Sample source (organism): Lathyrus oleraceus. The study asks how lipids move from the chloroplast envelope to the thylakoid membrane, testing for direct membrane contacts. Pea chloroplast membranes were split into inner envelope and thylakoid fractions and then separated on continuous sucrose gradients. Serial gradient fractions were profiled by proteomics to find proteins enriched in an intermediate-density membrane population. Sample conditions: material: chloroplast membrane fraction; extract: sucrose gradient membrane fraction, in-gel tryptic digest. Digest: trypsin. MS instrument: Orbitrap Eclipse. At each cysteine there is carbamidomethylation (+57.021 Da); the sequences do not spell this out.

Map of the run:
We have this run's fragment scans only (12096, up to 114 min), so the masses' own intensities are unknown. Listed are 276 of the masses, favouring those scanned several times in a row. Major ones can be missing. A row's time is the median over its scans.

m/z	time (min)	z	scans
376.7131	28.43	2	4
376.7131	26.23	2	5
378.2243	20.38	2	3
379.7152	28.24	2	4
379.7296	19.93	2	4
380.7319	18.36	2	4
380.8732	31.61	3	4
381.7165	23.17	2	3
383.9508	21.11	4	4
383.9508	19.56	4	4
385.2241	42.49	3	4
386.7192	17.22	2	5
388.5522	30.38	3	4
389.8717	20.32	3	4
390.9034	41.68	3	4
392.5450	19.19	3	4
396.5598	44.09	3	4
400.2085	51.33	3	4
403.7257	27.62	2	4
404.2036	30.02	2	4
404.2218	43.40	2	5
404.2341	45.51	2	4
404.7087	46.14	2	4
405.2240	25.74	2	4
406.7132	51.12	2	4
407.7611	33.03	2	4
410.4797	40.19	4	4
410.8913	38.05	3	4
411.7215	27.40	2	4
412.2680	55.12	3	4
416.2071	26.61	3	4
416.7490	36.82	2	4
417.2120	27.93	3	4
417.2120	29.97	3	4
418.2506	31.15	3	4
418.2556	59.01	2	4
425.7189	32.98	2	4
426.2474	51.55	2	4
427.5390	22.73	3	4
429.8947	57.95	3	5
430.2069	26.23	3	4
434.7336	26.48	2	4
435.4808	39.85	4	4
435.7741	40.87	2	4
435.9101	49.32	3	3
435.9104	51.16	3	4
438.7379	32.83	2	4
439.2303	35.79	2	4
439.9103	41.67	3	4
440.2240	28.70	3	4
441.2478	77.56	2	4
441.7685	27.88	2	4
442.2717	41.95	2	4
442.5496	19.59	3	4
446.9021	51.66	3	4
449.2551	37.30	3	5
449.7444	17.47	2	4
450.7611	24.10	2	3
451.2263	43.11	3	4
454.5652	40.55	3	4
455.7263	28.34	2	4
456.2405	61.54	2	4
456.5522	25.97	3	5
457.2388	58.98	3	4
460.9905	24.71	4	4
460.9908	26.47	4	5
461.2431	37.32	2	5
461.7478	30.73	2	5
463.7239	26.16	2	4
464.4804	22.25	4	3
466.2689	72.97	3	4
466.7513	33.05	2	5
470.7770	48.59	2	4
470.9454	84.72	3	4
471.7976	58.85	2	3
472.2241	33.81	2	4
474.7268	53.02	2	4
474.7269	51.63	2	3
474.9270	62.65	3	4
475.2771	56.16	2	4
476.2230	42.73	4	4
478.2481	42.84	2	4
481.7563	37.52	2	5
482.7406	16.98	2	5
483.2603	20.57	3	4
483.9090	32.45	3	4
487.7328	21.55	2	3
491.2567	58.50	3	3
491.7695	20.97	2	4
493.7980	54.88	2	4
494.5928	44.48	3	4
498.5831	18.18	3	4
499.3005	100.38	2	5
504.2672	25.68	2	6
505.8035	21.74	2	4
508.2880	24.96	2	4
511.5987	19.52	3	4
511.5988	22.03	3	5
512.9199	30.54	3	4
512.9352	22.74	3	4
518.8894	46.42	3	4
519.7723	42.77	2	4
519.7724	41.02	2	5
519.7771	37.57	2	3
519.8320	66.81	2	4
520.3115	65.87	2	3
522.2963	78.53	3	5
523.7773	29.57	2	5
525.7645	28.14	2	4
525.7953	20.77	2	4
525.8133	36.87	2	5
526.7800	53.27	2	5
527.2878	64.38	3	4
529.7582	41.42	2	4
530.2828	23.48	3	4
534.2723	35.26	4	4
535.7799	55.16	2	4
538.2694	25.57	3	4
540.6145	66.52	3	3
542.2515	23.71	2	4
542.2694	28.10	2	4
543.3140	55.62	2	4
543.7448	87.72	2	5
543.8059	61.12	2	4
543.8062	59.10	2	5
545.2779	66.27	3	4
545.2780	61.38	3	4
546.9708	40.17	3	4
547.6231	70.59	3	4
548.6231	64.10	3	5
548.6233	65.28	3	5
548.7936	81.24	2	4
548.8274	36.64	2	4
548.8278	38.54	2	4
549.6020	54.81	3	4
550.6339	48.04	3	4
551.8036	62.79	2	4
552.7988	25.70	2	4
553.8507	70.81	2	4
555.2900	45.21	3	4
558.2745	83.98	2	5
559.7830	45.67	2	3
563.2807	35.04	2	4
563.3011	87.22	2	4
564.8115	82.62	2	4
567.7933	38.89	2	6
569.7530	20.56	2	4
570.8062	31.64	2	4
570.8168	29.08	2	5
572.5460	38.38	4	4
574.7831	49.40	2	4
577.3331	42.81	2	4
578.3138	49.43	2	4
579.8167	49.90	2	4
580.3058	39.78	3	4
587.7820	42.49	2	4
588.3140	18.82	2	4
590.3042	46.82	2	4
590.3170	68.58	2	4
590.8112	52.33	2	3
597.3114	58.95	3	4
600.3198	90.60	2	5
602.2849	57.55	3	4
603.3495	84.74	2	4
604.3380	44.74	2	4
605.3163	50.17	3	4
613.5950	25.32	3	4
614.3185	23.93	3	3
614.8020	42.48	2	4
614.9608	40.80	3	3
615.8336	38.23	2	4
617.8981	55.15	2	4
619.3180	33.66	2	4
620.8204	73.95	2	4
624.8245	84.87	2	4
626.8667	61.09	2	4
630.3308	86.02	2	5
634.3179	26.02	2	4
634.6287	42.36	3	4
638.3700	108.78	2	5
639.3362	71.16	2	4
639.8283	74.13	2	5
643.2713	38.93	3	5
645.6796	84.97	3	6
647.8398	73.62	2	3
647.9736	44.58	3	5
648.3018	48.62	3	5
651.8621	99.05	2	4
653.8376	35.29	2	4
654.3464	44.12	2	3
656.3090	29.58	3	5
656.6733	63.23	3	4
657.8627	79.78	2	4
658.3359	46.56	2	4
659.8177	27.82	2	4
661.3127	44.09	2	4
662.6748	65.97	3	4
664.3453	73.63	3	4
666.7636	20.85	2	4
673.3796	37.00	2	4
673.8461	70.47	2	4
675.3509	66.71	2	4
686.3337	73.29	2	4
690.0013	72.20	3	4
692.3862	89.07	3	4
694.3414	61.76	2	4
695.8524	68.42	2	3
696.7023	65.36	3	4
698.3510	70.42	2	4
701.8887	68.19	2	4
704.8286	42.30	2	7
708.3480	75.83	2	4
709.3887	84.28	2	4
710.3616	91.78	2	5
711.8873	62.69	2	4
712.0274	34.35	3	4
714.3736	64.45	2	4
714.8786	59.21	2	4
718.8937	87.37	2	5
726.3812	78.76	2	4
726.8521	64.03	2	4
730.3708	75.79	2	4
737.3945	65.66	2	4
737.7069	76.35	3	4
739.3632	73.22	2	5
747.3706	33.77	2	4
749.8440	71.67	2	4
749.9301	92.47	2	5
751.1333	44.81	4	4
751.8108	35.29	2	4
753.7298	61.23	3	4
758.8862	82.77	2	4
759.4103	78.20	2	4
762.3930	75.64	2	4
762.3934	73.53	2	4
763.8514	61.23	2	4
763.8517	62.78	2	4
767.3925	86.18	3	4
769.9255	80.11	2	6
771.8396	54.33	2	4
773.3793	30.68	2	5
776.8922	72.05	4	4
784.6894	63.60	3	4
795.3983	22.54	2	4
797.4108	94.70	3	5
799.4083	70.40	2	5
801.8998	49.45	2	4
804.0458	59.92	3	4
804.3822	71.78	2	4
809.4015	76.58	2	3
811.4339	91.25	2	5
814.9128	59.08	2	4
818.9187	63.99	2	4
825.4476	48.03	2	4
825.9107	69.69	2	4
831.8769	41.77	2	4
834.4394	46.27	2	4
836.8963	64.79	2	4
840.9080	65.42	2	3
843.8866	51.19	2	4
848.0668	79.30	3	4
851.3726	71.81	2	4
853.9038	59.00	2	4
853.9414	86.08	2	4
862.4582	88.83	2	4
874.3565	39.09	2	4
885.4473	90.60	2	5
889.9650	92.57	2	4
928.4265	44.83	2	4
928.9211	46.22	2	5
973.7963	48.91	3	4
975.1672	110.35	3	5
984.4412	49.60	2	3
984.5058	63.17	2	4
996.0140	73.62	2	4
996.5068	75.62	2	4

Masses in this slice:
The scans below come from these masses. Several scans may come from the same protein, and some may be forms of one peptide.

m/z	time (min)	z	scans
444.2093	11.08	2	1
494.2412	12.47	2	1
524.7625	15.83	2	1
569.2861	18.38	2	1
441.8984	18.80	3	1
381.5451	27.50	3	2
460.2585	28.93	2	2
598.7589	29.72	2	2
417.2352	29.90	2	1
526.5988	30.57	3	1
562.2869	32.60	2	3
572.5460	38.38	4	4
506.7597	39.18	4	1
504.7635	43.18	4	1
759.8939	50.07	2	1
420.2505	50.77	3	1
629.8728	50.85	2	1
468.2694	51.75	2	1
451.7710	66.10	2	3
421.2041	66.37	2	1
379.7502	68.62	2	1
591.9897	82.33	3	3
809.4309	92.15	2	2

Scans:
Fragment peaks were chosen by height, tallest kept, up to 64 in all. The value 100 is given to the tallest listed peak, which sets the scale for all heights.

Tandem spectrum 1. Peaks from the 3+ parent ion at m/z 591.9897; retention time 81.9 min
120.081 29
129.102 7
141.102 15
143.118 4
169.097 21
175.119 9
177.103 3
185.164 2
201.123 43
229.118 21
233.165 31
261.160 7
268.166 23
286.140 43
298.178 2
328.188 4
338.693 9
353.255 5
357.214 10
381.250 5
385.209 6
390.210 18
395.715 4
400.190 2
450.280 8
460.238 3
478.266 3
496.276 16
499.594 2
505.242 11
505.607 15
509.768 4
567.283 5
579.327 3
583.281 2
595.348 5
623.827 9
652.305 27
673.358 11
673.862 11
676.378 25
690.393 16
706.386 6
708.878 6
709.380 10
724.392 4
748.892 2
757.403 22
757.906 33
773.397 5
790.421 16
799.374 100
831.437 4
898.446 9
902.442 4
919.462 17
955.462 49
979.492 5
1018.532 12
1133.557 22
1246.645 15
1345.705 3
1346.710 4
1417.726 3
Possible sequences:
1. IFPAVLDVENPEFKR, 0.99
Explained peaks:
mz,ion
757.91,y13++ 13C
233.17,a2
120.08,Imm-F
676.38,y5
268.17,int PAV
757.40,y13++
1133.56,y9
919.46,y7
790.42,y6
496.28,int PAVLD
1246.65,y10
1018.53,y8
673.86,y11++ 13C
673.36,y11++
709.38,y12++ 13C
175.12,y1
338.69,y5++
623.83,y10++
450.28,y3
261.16,b2
708.88,y12++
381.25,int PAVL
567.28,y9++
595.35,int PAVLDV
773.40,y6-NH3
1346.71,y11 13C
902.44,y7-NH3
328.19,int VLD
509.77,y8++
395.72,y6++
579.33,y4
1345.71,y11
460.24,y7++
748.89,y13-NH3++
Probable second peptide in the scan: DLGVFFDSGAR (2+), giving b2 229.12, b3 286.14, b4 385.21, y4 390.21, y6 652.31, y7 799.37, y8 898.45, y9 955.46

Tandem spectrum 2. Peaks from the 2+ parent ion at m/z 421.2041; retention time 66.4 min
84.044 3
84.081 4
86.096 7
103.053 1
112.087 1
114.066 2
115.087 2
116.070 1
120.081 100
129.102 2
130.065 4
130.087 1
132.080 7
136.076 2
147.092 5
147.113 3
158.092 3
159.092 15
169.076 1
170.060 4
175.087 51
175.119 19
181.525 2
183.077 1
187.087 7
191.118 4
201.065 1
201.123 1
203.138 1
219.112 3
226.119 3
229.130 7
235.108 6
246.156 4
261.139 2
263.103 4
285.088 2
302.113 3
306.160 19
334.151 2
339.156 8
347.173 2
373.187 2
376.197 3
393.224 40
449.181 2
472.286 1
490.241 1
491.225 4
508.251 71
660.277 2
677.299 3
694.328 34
Possible sequences: no confident match

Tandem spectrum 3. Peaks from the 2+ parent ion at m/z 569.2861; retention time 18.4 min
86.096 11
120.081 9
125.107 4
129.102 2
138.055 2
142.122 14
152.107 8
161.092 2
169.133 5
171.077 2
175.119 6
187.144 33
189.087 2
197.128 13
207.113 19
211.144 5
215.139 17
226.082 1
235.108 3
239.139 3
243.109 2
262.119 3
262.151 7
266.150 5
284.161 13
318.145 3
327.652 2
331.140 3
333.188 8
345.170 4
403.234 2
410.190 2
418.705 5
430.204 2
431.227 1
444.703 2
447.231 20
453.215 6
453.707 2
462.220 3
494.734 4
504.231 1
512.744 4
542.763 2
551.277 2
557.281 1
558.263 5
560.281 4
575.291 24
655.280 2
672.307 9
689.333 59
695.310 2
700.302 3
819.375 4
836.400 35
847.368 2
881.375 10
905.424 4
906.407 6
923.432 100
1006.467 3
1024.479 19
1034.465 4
Possible sequences:
1. LTSFNQNASR, 0.99
Explained peaks:
mz,ion
923.43,y8
689.33,y6
836.40,y7
187.14,a2
575.29,y5
447.23,y4
1024.48,y9
207.11,int SF-CO
215.14,b2
284.16,b3-H2O
197.13,b2-H2O
86.10,Imm-L/I
120.08,Imm-F
672.31,y6-NH3
333.19,y3
262.15,y2
175.12,y1
906.41,y8-NH3
453.22,y8-H2O++
558.26,y5-NH3
418.71,y7++
905.42,y8-H2O
512.74,y9++
560.28,precursor-H2O++
345.17,y6++
819.38,y7-NH3
462.22,y8++
235.11,int SF
262.12,int FN
1006.47,y9-H2O
161.09,int TS-CO
243.11,int NQ
410.19,y7-NH3++
453.71,y8-NH3++
171.08,int TS-H2O
430.20,y4-NH3
189.09,int TS
504.23,y9-NH3++
557.28,y5-H2O
431.23,b4-H2O

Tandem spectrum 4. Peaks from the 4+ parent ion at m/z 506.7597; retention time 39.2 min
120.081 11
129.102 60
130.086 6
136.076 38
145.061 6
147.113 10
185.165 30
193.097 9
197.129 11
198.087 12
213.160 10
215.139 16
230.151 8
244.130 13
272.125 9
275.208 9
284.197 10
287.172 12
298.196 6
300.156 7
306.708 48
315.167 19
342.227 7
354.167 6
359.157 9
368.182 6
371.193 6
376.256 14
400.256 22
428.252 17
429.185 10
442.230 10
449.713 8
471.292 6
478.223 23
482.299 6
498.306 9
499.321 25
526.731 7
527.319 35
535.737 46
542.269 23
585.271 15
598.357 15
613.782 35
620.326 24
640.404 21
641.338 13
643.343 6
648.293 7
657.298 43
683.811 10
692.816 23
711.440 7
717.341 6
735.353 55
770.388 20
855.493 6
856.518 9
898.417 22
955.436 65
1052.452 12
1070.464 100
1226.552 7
Possible sequences:
1. IVKDAIASGVDGYDDETKK, 0.99
Explained peaks:
mz,ion
1070.46,y9
955.44,y8
129.10,y1-H2O
735.35,y6
535.74,y9++
657.30,y12++
136.08,Imm-Y
613.78,y11++
527.32,b5
185.17,a2
499.32,a5
620.33,y5
478.22,y8++
692.82,y13++
898.42,y7
640.40,b6
315.17,int KDA
428.25,b9++
585.27,y10++
376.26,y3
244.13,int KD
1052.45,y9-H2O
683.81,y13-H2O++
147.11,y1
213.16,b2
275.21,y2
272.13,int GVD
359.16,int SGVD
449.71,y7++
230.15,int TK
648.29,y12-H2O++
526.73,y9-H2O++
711.44,b7
300.16,int DAI
1226.55,y11
130.09,y1-NH3
717.34,y6-H2O
145.06,int SG
855.49,b9
368.18,y6++
371.19,int DAIA

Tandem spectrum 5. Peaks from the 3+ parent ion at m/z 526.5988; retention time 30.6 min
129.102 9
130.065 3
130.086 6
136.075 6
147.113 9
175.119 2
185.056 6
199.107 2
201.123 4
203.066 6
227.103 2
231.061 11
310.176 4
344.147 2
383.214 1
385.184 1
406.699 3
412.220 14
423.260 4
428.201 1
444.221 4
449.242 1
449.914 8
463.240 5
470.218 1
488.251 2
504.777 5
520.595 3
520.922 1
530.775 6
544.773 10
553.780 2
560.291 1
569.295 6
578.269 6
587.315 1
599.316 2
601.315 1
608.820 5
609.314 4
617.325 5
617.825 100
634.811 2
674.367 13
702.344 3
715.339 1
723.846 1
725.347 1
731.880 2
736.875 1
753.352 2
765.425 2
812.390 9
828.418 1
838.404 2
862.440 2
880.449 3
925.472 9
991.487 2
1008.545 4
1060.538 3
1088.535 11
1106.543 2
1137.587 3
Possible sequences:
1. DDLPEKDRADLYK, 0.99
Explained peaks:
mz,ion
617.83,y10++
412.22,y10+++
674.37,y11++
231.06,b2
129.10,y1-H2O
147.11,y1
449.91,y11+++
130.09,y1-NH3
569.30,y9++
136.08,Imm-Y
578.27,b10++
203.07,a2
504.78,y8++
608.82,y10-H2O++
310.18,y2
423.26,y3
1008.55,y8
520.60,precursor-H2O+++
880.45,y7
1137.59,y9
227.10,int PE
199.11,int PE-CO
765.43,y6
634.81,b11++
862.44,y7-H2O
731.88,y12++
344.15,b3
520.92,precursor-NH3+++
560.29,y9-H2O++
383.21,y6++

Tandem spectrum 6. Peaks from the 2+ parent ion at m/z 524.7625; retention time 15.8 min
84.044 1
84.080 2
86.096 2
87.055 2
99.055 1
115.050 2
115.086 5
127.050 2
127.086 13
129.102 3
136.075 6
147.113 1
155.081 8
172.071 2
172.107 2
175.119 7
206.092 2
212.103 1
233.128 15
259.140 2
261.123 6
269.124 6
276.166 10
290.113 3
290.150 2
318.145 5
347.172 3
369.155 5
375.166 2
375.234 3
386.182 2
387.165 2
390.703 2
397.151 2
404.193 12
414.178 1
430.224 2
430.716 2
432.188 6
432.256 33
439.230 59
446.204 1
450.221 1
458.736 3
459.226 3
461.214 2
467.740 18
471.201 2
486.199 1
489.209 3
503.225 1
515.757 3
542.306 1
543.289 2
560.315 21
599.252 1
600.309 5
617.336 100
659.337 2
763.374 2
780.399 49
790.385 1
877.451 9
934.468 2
Possible sequences:
1. GGGPYGQGVTR, 0.99
Explained peaks:
mz,ion
617.34,y6
439.23,y8++
780.40,y7
432.26,y4
560.32,y5
467.74,y9++
233.13,int PY-CO
127.09,int GP-CO
404.19,a5
276.17,y2
877.45,y8
155.08,int GP
175.12,y1
269.12,b4
136.08,Imm-Y
432.19,b5
261.12,int PY
600.31,y6-NH3
318.15,int GPY
459.23,y9-NH3++
489.21,b6
515.76,precursor-H2O++
375.23,y3
458.74,y9-H2O++
763.37,y7-NH3
115.05,b2
471.20,b6-H2O
375.17,int GGPY
543.29,y5-NH3
172.07,b3
87.06,a2
259.14,y2-NH3
430.72,y8-NH3++
934.47,y9
461.21,a6
390.70,y7++
430.22,y8-H2O++
446.20,int PYGQ
212.10,int GGP
542.31,y5-H2O
414.18,b5-H2O
84.04,Imm-Q-NH3
599.25,b7-H2O
503.23,int PYGQG

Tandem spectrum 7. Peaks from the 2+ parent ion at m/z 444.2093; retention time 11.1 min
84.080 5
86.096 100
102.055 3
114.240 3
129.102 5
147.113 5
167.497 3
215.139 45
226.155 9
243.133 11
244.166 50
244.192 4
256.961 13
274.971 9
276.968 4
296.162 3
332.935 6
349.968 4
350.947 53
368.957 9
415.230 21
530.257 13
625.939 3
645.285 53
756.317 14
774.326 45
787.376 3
Possible sequences:
1. IEDDGNPK, 0.99
Explained peaks:
mz,ion
86.10,Imm-L/I
645.29,y6
244.17,y2
774.33,y7
215.14,a2
415.23,y4
756.32,y7-H2O
530.26,y5
243.13,b2
226.16,y2-H2O
129.10,y1-H2O
84.08,Imm-K-NH3
147.11,y1
102.06,Imm-E

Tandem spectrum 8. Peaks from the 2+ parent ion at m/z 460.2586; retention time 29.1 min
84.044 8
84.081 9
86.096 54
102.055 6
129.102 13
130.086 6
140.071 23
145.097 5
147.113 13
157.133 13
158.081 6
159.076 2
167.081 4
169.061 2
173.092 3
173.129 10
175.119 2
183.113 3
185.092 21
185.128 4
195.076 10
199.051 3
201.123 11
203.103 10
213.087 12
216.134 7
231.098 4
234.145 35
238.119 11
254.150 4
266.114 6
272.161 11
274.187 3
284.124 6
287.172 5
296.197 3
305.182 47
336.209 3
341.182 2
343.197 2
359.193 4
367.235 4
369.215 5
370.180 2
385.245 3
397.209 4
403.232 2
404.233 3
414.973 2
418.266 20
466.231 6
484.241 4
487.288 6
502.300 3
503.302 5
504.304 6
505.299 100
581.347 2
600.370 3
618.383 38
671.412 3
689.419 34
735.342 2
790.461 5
Possible sequences:
1. ETALSIASK, 0.99
Explained peaks:
mz,ion
505.30,y5
86.10,Imm-L/I
305.18,y3
618.38,y6
234.15,y2
689.42,y7
418.27,y4
147.11,y1
157.13,int AL-CO
129.10,y1-H2O
213.09,b2-H2O
272.16,int ALS
201.12,y4-NH3++
203.10,a2
84.08,Imm-K-NH3
84.04,Imm-E-H2O
216.13,y2-H2O
487.29,y5-H2O
130.09,y1-NH3
284.12,b3-H2O
102.06,a1
790.46,y8
145.10,int TA-CO
287.17,y3-H2O
185.13,int AL
254.15,int ALS-H2O
231.10,b2
359.19,int SIAS
484.24,b5-H2O
397.21,b4-H2O
600.37,y6-H2O
173.09,int TA
671.41,y7-H2O
336.21,y7-H2O++
385.25,int ALSI
159.08,int AS

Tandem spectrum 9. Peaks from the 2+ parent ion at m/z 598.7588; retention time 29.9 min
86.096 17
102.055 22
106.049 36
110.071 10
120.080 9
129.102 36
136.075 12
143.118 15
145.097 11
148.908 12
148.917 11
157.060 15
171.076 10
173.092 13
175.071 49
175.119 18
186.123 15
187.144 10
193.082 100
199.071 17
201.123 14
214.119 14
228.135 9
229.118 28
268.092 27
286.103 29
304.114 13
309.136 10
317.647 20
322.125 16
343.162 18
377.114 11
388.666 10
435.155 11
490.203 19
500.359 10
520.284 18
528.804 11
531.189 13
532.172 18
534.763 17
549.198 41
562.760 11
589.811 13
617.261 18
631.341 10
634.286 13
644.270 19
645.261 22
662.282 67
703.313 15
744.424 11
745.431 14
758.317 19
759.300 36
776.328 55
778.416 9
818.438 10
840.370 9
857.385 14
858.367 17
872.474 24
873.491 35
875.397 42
Possible sequences:
1. ATM[Oxidation]DNINVESS, 0.99
Explained peaks:
mz,ion
193.08,y2
662.28,b6
776.33,b7
175.07,y2-H2O
875.40,b8
549.20,b5
106.05,y1
759.30,b7-NH3
229.12,int VE
102.06,Imm-E
645.26,b6-NH3
644.27,b6-H2O
758.32,b7-H2O
532.17,b5-NH3
343.16,int DNI
858.37,b8-NH3
86.10,Imm-L/I
322.13,y3
186.12,int NV-CO
214.12,int NV
857.39,b8-H2O
201.12,int VE-CO
531.19,b5-H2O
634.29,a6
173.09,b2
304.11,y3-H2O
377.11,int M[Oxidation]DN
145.10,a2
435.16,b4
228.14,int NI

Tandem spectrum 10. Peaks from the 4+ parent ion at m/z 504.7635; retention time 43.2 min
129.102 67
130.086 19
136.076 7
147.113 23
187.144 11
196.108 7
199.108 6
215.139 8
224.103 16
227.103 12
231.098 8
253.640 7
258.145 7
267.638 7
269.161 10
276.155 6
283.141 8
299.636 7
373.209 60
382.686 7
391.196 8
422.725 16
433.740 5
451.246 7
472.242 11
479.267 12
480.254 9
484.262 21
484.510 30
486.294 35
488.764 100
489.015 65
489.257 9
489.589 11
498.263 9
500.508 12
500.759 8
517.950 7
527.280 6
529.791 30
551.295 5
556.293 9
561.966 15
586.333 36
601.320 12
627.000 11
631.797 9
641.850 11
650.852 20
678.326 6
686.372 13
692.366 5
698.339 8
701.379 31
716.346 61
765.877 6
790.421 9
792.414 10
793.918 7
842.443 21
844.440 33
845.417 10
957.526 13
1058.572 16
Possible sequences:
1. M[Oxidation]GKPGQTEITLKDDLPEK, 0.99
Explained peaks:
mz,ion
488.76,precursor-CH4SO++++
129.10,y1-H2O
489.02,precursor-CH4SO++++ 13C
716.35,b7
373.21,y3
586.33,y10++
486.29,y4
844.44,y7
701.38,y12++
529.79,y9++
147.11,y1
842.44,y15++
650.85,b12++
130.09,y1-NH3
422.73,y7++
1058.57,y9
561.97,y15+++
957.53,y8
479.27,y8++
601.32,y5
227.10,int PE
500.51,precursor-NH3++++
472.24,int QTEI
187.14,int IT-CO
641.85,b12-H2O++
269.16,b3-CH4SO
231.10,int TE
283.14,int PGQ
500.76,precursor-NH3++++ 13C
215.14,int IT
793.92,y14++
258.15,y2-H2O
299.64,b6-NH3++
276.16,y2
765.88,b14++
199.11,int PE-CO
551.30,b6-CH4SO

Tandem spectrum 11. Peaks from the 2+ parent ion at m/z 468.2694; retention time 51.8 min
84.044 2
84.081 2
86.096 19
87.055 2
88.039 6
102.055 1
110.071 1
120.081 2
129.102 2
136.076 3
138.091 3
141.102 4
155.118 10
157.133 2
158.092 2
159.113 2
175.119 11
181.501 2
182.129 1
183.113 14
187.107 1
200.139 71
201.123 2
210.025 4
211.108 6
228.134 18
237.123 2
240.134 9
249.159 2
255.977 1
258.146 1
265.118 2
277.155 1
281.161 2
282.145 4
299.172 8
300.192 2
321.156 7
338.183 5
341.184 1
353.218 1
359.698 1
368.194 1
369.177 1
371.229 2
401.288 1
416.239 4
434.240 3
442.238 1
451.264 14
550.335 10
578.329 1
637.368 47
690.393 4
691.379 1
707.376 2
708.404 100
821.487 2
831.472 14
Possible sequences:
1. NLASVIYR, 0.99
Explained peaks:
mz,ion
708.40,y6
200.14,a2
637.37,y5
86.10,Imm-L/I
228.13,b2
451.26,y3
175.12,y1
550.34,y4
240.13,int ASV-H2O
299.17,b3
321.16,y2-NH3
211.11,b2-NH3
338.18,y2
690.39,y6-H2O
282.15,b3-NH3
434.24,y3-NH3
136.08,Imm-Y
821.49,y7
87.06,a1
371.23,int LASV
281.16,b3-H2O
158.09,y1-NH3
159.11,int SV-CO
300.19,int SVI
249.16,int IY-CO
691.38,y6-NH3
368.19,b4-H2O
369.18,b4-NH3
187.11,int SV
258.15,int ASV
277.16,int IY

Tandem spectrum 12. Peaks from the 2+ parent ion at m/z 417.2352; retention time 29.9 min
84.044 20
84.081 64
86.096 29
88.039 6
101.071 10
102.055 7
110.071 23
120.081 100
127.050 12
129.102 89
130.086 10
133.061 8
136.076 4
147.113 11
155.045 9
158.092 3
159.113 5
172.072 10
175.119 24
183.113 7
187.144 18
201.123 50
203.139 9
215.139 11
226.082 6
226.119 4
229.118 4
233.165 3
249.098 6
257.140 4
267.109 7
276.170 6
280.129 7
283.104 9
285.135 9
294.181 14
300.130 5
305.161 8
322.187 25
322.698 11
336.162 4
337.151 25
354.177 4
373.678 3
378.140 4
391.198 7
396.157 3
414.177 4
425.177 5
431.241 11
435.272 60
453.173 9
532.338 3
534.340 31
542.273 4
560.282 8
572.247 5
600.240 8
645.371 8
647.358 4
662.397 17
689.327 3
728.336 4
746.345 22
Possible sequences:
1. GNQVLFR, 0.99
Explained peaks:
mz,ion
120.08,Imm-F
435.27,y3
534.34,y4
86.10,Imm-L/I
322.19,y2
175.12,y1
84.04,Imm-Q-NH3
662.40,y5
172.07,b2
101.07,Imm-Q
155.05,b2-NH3
283.10,b3-NH3
645.37,y5-NH3
305.16,y2-NH3
300.13,b3
158.09,y1-NH3
Probable second peptide in the scan: FKDLGEEHFK (3+), giving y1 147.11, b2 276.17, y2 294.18, b3 391.20, y3 431.24, y4 560.28, y5 689.33, y6 746.35

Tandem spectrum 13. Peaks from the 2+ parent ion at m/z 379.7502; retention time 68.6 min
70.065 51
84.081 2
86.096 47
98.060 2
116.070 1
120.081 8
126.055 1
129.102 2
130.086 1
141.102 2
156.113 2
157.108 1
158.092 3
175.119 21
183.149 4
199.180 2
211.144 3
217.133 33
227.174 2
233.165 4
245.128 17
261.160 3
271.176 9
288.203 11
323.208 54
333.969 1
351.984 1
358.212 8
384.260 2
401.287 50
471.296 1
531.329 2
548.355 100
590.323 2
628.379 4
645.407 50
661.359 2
Possible sequences: not identified

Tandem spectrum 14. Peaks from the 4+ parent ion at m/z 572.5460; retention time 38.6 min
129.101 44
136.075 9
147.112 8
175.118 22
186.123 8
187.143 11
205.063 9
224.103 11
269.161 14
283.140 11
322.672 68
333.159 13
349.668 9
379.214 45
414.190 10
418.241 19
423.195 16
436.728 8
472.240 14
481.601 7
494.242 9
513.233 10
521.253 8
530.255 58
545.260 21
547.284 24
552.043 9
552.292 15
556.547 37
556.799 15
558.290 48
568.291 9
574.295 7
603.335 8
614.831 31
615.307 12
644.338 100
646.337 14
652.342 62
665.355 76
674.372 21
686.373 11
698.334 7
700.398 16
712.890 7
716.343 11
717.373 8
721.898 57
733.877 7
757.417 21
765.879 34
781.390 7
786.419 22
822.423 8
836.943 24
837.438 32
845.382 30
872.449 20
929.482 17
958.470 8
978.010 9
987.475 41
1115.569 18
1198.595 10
Against scan 10, the neutral mass is about 271.13 Da heavier. Recurring here: scan 10's b7 and b14++. Moved by the same mass: that scan's y1 to 418.24 (y3 here), y2 to 547.28 (y4 here), y3 to 644.34 (y5 here), y4 to 757.42 (y6 here), y5 to 872.45 (y7 here).
Possible sequences:
1. M[Oxidation]GKPGQTEITLKDDLPEKDR, 0.99
Explained peaks:
mz,ion
644.34,y5
665.36,y11++
322.67,y5++
652.34,y17+++
721.90,y12++
558.29,y9++
379.21,y6++
987.48,y8
556.55,precursor-CH4SO++++
765.88,b14++
837.44,y14++ 13C
614.83,y10++
845.38,b8
547.28,y4
836.94,y14++
175.12,y1
786.42,y13++
757.42,y6
872.45,y7
418.24,y3
1115.57,y9
929.48,y16++
423.20,b8++
556.80,precursor-CH4SO++++ 13C
269.16,b3-CH4SO
472.24,int QTEI
333.16,b3
716.34,b7
283.14,int PGQ
513.23,int PGQTE
414.19,b8-H2O++
978.01,y17++
568.29,precursor-NH3++++
494.24,y8++
205.06,b2
349.67,b7-H2O++
186.12,int GK
436.73,y7++
521.25,b10-H2O++
822.42,b15++
958.47,b9
481.60,y12+++
781.39,b8-CH4SO
698.33,b7-H2O
712.89,y12-H2O++

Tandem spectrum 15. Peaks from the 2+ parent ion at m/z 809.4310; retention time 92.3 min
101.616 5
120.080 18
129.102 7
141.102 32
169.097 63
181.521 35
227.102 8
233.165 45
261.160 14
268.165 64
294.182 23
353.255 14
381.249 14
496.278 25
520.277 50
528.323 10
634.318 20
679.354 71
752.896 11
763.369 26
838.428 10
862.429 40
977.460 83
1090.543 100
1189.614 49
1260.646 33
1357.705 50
Against scan 1, this peptide measures about 156.10 Da lighter. The peaks in common include that scan's b2. Shifted by that mass: that scan's y3 to 294.18 (y2 here), y5 to 520.28 (y4 here), y6 to 634.32 (y5 here), y7 to 763.37 (y6 here), y8 to 862.43 (y7 here).
Possible sequences:
1. IFPAVLDVENPEFK, 0.99
Explained peaks:
mz,ion
1090.54,y9
977.46,y8
679.35,y12++
268.17,int PAV
169.10,int PA
520.28,y4
1357.71,y12
1189.61,y10
233.17,a2
862.43,y7
1260.65,y11
141.10,int PA-CO
763.37,y6
496.28,int PAVLD
294.18,y2
634.32,y5
120.08,Imm-F
261.16,b2
381.25,int PAVL
752.90,y13++
528.32,b5
227.10,int PE
129.10,y1-H2O

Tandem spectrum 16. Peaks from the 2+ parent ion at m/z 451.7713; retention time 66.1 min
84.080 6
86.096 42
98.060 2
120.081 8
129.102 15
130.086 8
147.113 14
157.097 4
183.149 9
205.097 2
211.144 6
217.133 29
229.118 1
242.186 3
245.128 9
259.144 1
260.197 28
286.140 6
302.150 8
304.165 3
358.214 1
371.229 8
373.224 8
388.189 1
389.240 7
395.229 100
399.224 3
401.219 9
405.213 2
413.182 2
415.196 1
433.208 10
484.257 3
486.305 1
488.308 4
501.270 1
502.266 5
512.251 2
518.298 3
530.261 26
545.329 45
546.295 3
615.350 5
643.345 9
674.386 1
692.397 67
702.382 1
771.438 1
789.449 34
Possible sequences:
1. IPFGVEIK, 0.99
Explained peaks:
mz,ion
395.23,y7++
692.40,y6
545.33,y5
86.10,Imm-L/I
789.45,y7
217.13,int PF-CO
260.20,y2
530.26,int PFGVE
129.10,y1-H2O
147.11,y1
433.21,int FGVE
643.35,b6
245.13,int PF
401.22,int PFGV
183.15,a2
371.23,y3-H2O
130.09,y1-NH3
302.15,int PFG
120.08,Imm-F
389.24,y3
286.14,int GVE
211.14,b2
84.08,Imm-K-NH3
615.35,a6
488.31,y4
157.10,int GV
399.22,int GVEI
304.17,int FGV
242.19,y2-H2O
205.10,int FG
229.12,int VE
674.39,y6-H2O
771.44,y7-H2O
358.21,b3

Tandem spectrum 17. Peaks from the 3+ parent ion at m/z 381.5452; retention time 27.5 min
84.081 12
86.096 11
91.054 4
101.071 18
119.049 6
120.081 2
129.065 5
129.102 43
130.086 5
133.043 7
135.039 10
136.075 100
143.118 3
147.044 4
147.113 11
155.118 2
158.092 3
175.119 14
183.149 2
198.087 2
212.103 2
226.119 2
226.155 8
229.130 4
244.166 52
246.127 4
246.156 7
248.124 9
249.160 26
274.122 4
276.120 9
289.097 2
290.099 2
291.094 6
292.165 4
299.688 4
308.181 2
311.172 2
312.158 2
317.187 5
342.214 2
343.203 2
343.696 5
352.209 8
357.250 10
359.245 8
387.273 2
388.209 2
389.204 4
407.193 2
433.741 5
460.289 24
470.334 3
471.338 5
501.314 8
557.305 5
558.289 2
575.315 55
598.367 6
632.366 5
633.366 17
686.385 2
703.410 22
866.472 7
Possible sequences:
1. YIYKDTLAR, 0.99
Explained peaks:
mz,ion
136.08,Imm-Y
575.32,y5
249.16,a2
460.29,y4
703.41,y6
175.12,y1
84.08,Imm-K-NH3
86.10,Imm-L/I
352.21,y6++
246.16,y2
866.47,y7
557.31,y5-H2O
343.70,y6-NH3++
433.74,y7++
229.13,y2-NH3
292.17,int YK
158.09,y1-NH3
407.19,int YKD
686.39,y6-NH3
343.20,y6-H2O++
558.29,y5-NH3
342.21,y3-NH3

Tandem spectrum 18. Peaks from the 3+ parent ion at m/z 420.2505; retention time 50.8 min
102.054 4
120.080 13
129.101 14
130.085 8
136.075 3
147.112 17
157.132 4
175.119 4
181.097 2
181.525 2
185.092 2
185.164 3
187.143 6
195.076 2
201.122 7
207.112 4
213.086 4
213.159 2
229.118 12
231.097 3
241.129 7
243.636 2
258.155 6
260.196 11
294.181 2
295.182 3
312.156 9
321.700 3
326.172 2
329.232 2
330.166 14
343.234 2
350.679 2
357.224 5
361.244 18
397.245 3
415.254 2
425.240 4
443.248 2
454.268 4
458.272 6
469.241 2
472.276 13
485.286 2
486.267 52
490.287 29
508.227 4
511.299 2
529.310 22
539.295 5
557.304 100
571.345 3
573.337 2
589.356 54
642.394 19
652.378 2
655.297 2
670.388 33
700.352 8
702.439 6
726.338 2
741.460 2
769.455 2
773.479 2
Possible sequences:
1. TRVEAIVETIK, 0.99
Explained peaks:
mz,ion
557.30,b5
589.36,y5
486.27,b4
670.39,b6
490.29,y4
529.31,a5
642.39,a6
361.24,y3
147.11,y1
330.17,int VET
129.10,y1-H2O
472.28,y4-H2O
229.12,int VE
260.20,y2
312.16,int VET-H2O
130.09,y1-NH3
241.13,b2-NH3
201.12,int VE-CO
458.27,a4
258.16,b2
702.44,y6
539.30,b5-H2O
357.22,b3
213.09,int ET-H2O
102.05,Imm-E
571.35,y5-H2O
295.18,y5++
231.10,int ET
185.16,int IV-CO
443.25,y8-NH3++
652.38,b6-H2O
769.46,b7
741.46,a7
243.64,b4++
773.48,y7
329.23,a3
469.24,b4-NH3
213.16,int IV
343.23,y3-H2O

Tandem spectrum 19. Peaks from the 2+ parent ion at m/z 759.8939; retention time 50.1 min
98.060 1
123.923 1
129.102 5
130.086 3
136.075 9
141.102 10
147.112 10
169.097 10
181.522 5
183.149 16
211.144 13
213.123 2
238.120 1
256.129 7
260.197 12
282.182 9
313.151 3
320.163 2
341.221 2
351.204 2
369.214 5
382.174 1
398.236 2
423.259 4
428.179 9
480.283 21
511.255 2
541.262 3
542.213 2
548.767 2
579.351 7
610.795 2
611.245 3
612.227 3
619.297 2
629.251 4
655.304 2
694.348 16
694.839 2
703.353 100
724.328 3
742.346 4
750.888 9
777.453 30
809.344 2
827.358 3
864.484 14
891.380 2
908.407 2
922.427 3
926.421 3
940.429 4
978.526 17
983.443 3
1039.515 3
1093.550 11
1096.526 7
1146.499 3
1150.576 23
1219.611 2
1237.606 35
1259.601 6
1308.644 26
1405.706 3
Possible sequences:
1. LPASGDNSPTVGYIK, 0.99
Explained peaks:
mz,ion
703.35,y14++
1237.61,y12
777.45,y7
1308.64,y13
1150.58,y11
480.28,y4
978.53,y9
183.15,a2
694.35,y14-H2O++
864.48,y8
211.14,b2
260.20,y2
1093.55,y10
141.10,int PA-CO
169.10,int PA
147.11,y1
282.18,b3
136.08,Imm-Y
428.18,int PASGD
750.89,precursor-H2O++
1096.53,b12
579.35,y5
256.13,int PAS
1259.60,b13
369.21,b4
129.10,y1-H2O
423.26,y3
742.35,b8
940.43,b10
1405.71,y14
313.15,int PASG
541.26,b6
724.33,b8-H2O
922.43,b10-H2O
1039.52,b11
130.09,y1-NH3
655.30,b7
610.80,y12-NH3++
694.84,y14-NH3++
351.20,b4-H2O
341.22,a4
320.16,int VGY
238.12,int PAS-H2O

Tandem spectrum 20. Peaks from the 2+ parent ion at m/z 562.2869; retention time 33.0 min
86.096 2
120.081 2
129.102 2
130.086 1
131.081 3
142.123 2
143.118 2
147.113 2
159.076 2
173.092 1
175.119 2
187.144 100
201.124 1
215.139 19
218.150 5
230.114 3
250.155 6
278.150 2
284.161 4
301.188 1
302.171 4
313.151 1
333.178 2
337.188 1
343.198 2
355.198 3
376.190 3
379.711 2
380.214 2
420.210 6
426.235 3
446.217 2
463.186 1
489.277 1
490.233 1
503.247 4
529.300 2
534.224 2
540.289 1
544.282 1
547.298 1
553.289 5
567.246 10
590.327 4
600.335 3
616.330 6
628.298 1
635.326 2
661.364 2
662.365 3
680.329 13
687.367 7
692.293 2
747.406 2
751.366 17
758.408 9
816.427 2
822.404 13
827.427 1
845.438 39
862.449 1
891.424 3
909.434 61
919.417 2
Possible sequences:
1. TLSAALM[Oxidation]SDAK, 0.99
Explained peaks:
mz,ion
187.14,a2
909.43,y9
845.44,y9-CH4SO
215.14,b2
751.37,y7
680.33,y6
822.40,y8
567.25,y5
758.41,y8-CH4SO
687.37,y7-CH4SO
616.33,y6-CH4SO
420.21,y4
218.15,y2
284.16,b3-H2O
302.17,b3
503.25,y10-NH3++
131.08,int SA-CO
891.42,y9-H2O
230.11,int SAA
426.24,b5-H2O
355.20,b4-H2O
376.19,y7++
86.10,Imm-L/I
129.10,y1-H2O
159.08,int SA
147.11,y1
343.20,int LSAA
333.18,y3
446.22,y9-H2O++
463.19,int LM[Oxidation]SD
201.12,y2-NH3
130.09,y1-NH3

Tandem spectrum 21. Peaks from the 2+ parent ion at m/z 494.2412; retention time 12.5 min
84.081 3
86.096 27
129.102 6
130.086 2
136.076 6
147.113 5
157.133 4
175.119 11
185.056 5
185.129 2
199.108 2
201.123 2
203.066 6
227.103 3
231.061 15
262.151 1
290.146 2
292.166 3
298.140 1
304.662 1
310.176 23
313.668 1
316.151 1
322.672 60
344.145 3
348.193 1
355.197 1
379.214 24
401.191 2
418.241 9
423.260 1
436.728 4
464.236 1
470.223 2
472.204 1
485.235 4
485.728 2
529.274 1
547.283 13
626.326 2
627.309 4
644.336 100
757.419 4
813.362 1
Against scan 5, the neutral mass is about 590.31 Da lighter. Recurring here: scan 5's b2 and b3. Shifted by that mass, divided by the ion's charge: scan 5's y6 to 175.12 (y1 here), y7 to 290.15 (y2 here), y8 to 418.24 (y3 here), y9 to 547.28 (y4 here), y10++ to 322.67 (y5++ here).
Possible sequences:
1. DDLPEKDR, 0.99
Explained peaks:
mz,ion
644.34,y5
322.67,y5++
86.10,Imm-L/I
379.21,y6++
231.06,b2
547.28,y4
175.12,y1
418.24,y3
203.07,a2
757.42,y6
436.73,y7++
485.24,precursor-H2O++
627.31,y5-NH3
344.15,b3
227.10,int PE
84.08,Imm-K-NH3
470.22,int PEKD
290.15,y2
485.73,precursor-NH3++
199.11,int PE-CO
626.33,y5-H2O
355.20,int PEK
313.67,y5-H2O++
316.15,a3
529.27,y4-H2O
813.36,b7

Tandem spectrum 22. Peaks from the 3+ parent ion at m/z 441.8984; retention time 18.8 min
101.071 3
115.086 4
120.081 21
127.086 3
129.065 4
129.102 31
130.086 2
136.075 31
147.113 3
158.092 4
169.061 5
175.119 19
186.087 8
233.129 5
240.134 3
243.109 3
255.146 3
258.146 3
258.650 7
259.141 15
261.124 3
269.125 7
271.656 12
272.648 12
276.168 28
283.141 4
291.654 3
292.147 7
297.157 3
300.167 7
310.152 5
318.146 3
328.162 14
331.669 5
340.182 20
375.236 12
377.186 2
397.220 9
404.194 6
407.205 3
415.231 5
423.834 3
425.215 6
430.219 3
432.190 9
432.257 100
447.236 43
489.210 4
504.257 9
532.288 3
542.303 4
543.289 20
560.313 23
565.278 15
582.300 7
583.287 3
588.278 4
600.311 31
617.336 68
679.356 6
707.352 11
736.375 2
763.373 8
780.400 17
Relative to scan 6, the neutral mass is about 275.16 Da heavier. The peaks in common include that scan's y1, y3, y4, y5, y6 and y7. Shifted by that mass: that scan's b3 to 447.24 (b5 here), b5 to 707.35 (b7 here).
Possible sequences:
1. FKGGGPYGQGVTR, 0.98
Explained peaks:
mz,ion
432.26,y4
617.34,y6
447.24,b5
600.31,y6-NH3
136.08,Imm-Y
276.17,b2
560.31,y5
120.08,Imm-F
543.29,y5-NH3
175.12,y1
780.40,y7
272.65,b6++
375.24,y3
271.66,y5-H2O++
707.35,b7
186.09,int GQ
763.37,y7-NH3
300.17,y6-H2O++
269.13,int GGGP
679.36,a7
233.13,int PY-CO
415.23,y4-NH3
158.09,y1-NH3
542.30,y5-H2O
243.11,int GQG
318.15,int GPY
101.07,Imm-Q
261.12,int PY
258.15,int GVT
240.13,int GVT-H2O

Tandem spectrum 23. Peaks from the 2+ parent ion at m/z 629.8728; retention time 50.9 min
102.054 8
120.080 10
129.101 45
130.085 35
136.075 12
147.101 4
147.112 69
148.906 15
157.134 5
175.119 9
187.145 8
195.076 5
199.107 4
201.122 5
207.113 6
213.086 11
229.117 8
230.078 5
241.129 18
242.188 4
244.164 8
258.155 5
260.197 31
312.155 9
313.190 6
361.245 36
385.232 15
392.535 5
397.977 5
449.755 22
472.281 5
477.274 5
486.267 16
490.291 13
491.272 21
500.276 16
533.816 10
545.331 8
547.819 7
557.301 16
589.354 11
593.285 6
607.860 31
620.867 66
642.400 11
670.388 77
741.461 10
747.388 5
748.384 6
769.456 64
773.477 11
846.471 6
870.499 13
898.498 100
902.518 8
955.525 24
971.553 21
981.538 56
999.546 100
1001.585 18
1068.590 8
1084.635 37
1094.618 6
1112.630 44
The same neutral mass as scan 18, in a different charge state and at about the same time. The peaks in common include that scan's b6, b7, y1, y2, y3, y4, y5 and y7.
Possible sequences:
1. TRVEAIVETIK, 0.99
Explained peaks:
mz,ion
999.55,b9
898.50,b8
670.39,b6
147.11,y1
620.87,precursor-H2O++
769.46,b7
981.54,b9-H2O
129.10,y1-H2O
1112.63,b10
1084.64,a10
361.25,y3
130.09,y1-NH3
260.20,y2
449.76,b8++
491.27,b9-H2O++
971.55,a9
241.13,b2-NH3
1001.59,y9
500.28,b9++
557.30,b5
486.27,b4
385.23,b7++
870.50,a8
490.29,y4
589.35,y5
773.48,y7
741.46,a7
229.12,int VE
102.05,Imm-E
902.52,y8
547.82,b10-H2O++
1094.62,b10-H2O
472.28,y4-H2O
201.12,int VE-CO
258.16,b2
242.19,y2-H2O

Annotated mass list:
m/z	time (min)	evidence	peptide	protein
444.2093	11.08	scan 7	IEDDGNPK	Protein hhl1 (A0A9D4WT78)
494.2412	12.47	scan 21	DDLPEKDR	TIC110
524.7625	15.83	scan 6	GGGPYGQGVTR	Thylakoid lumenal 15 kDa protein 1, chloroplastic (A0A9D4WT81)
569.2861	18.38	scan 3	LTSFNQNASR	C-terminal processing peptidase (A0A9D4WAS5)
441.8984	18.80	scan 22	FKGGGPYGQGVTR	Thylakoid lumenal 15 kDa protein 1, chloroplastic (A0A9D4WT81)
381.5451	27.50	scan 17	YIYKDTLAR	Protein hhl1 (A0A9D4WT78)
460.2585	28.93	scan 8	ETALSIASK	TIC110
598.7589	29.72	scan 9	ATM[Oxidation]DNINVESS	50S ribosomal protein L21, chloroplastic (A0A9D4WEE1)
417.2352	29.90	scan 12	GNQVLFR	indole-3-pyruvate monooxygenase (A0A9D5AZU3)
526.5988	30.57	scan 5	DDLPEKDRADLYK	TIC110
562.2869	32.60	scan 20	TLSAALM[Oxidation]SDAK	Thylakoid lumenal 17.4 kDa protein (A0A9D4WPU8)
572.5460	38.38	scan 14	M[Oxidation]GKPGQTEITLKDDLPEKDR	a variant or close relative of TIC110
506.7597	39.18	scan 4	IVKDAIASGVDGYDDETKK	TIC110
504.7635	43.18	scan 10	M[Oxidation]GKPGQTEITLKDDLPEK	a variant or close relative of TIC110
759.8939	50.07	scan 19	LPASGDNSPTVGYIK	C-terminal processing peptidase (A0A9D4WAS5)
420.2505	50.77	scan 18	TRVEAIVETIK	atpE
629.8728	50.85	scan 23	TRVEAIVETIK	atpE
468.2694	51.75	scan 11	NLASVIYR	Protein hhl1 (A0A9D4WT78)
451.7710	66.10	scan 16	IPFGVEIK	TIC110
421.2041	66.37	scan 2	unlabelled	-
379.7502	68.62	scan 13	unlabelled	-
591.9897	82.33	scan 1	IFPAVLDVENPEFKR	magnesium-protoporphyrin IX monomethyl ester (oxidative) cyclase (A0A9D4XUV2)
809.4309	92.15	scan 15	IFPAVLDVENPEFK	magnesium-protoporphyrin IX monomethyl ester (oxidative) cyclase (A0A9D4XUV2)

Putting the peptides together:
- Scans 1 and 15: 2 peptides of magnesium-protoporphyrin IX monomethyl ester (oxidative) cyclase (KIW84_032779, A0A9D4XUV2). These scans cover residues 325-339 of its 404 residues.
- Scans 3 and 19: 2 peptides of C-terminal processing peptidase (KIW84_063777, A0A9D4WAS5). These scans cover residues 322-346 of its 526 residues.
- Scans 4, 5, 8, 10, 14, 16 and 21: 7 peptides of Protein TIC110, chloroplastic (TIC110, O24303) or of its close relatives.
- Scans 6 and 22: 2 peptides of Thylakoid lumenal 15 kDa protein 1, chloroplastic (KIW84_053625, A0A9D4WT81). These scans cover residues 77-89 of its 219 residues.
- Scans 7, 11 and 17: 3 peptides of Protein hhl1 (KIW84_052824, A0A9D4WT78). These scans cover residues 75-82 and 121-137 of its 237 residues.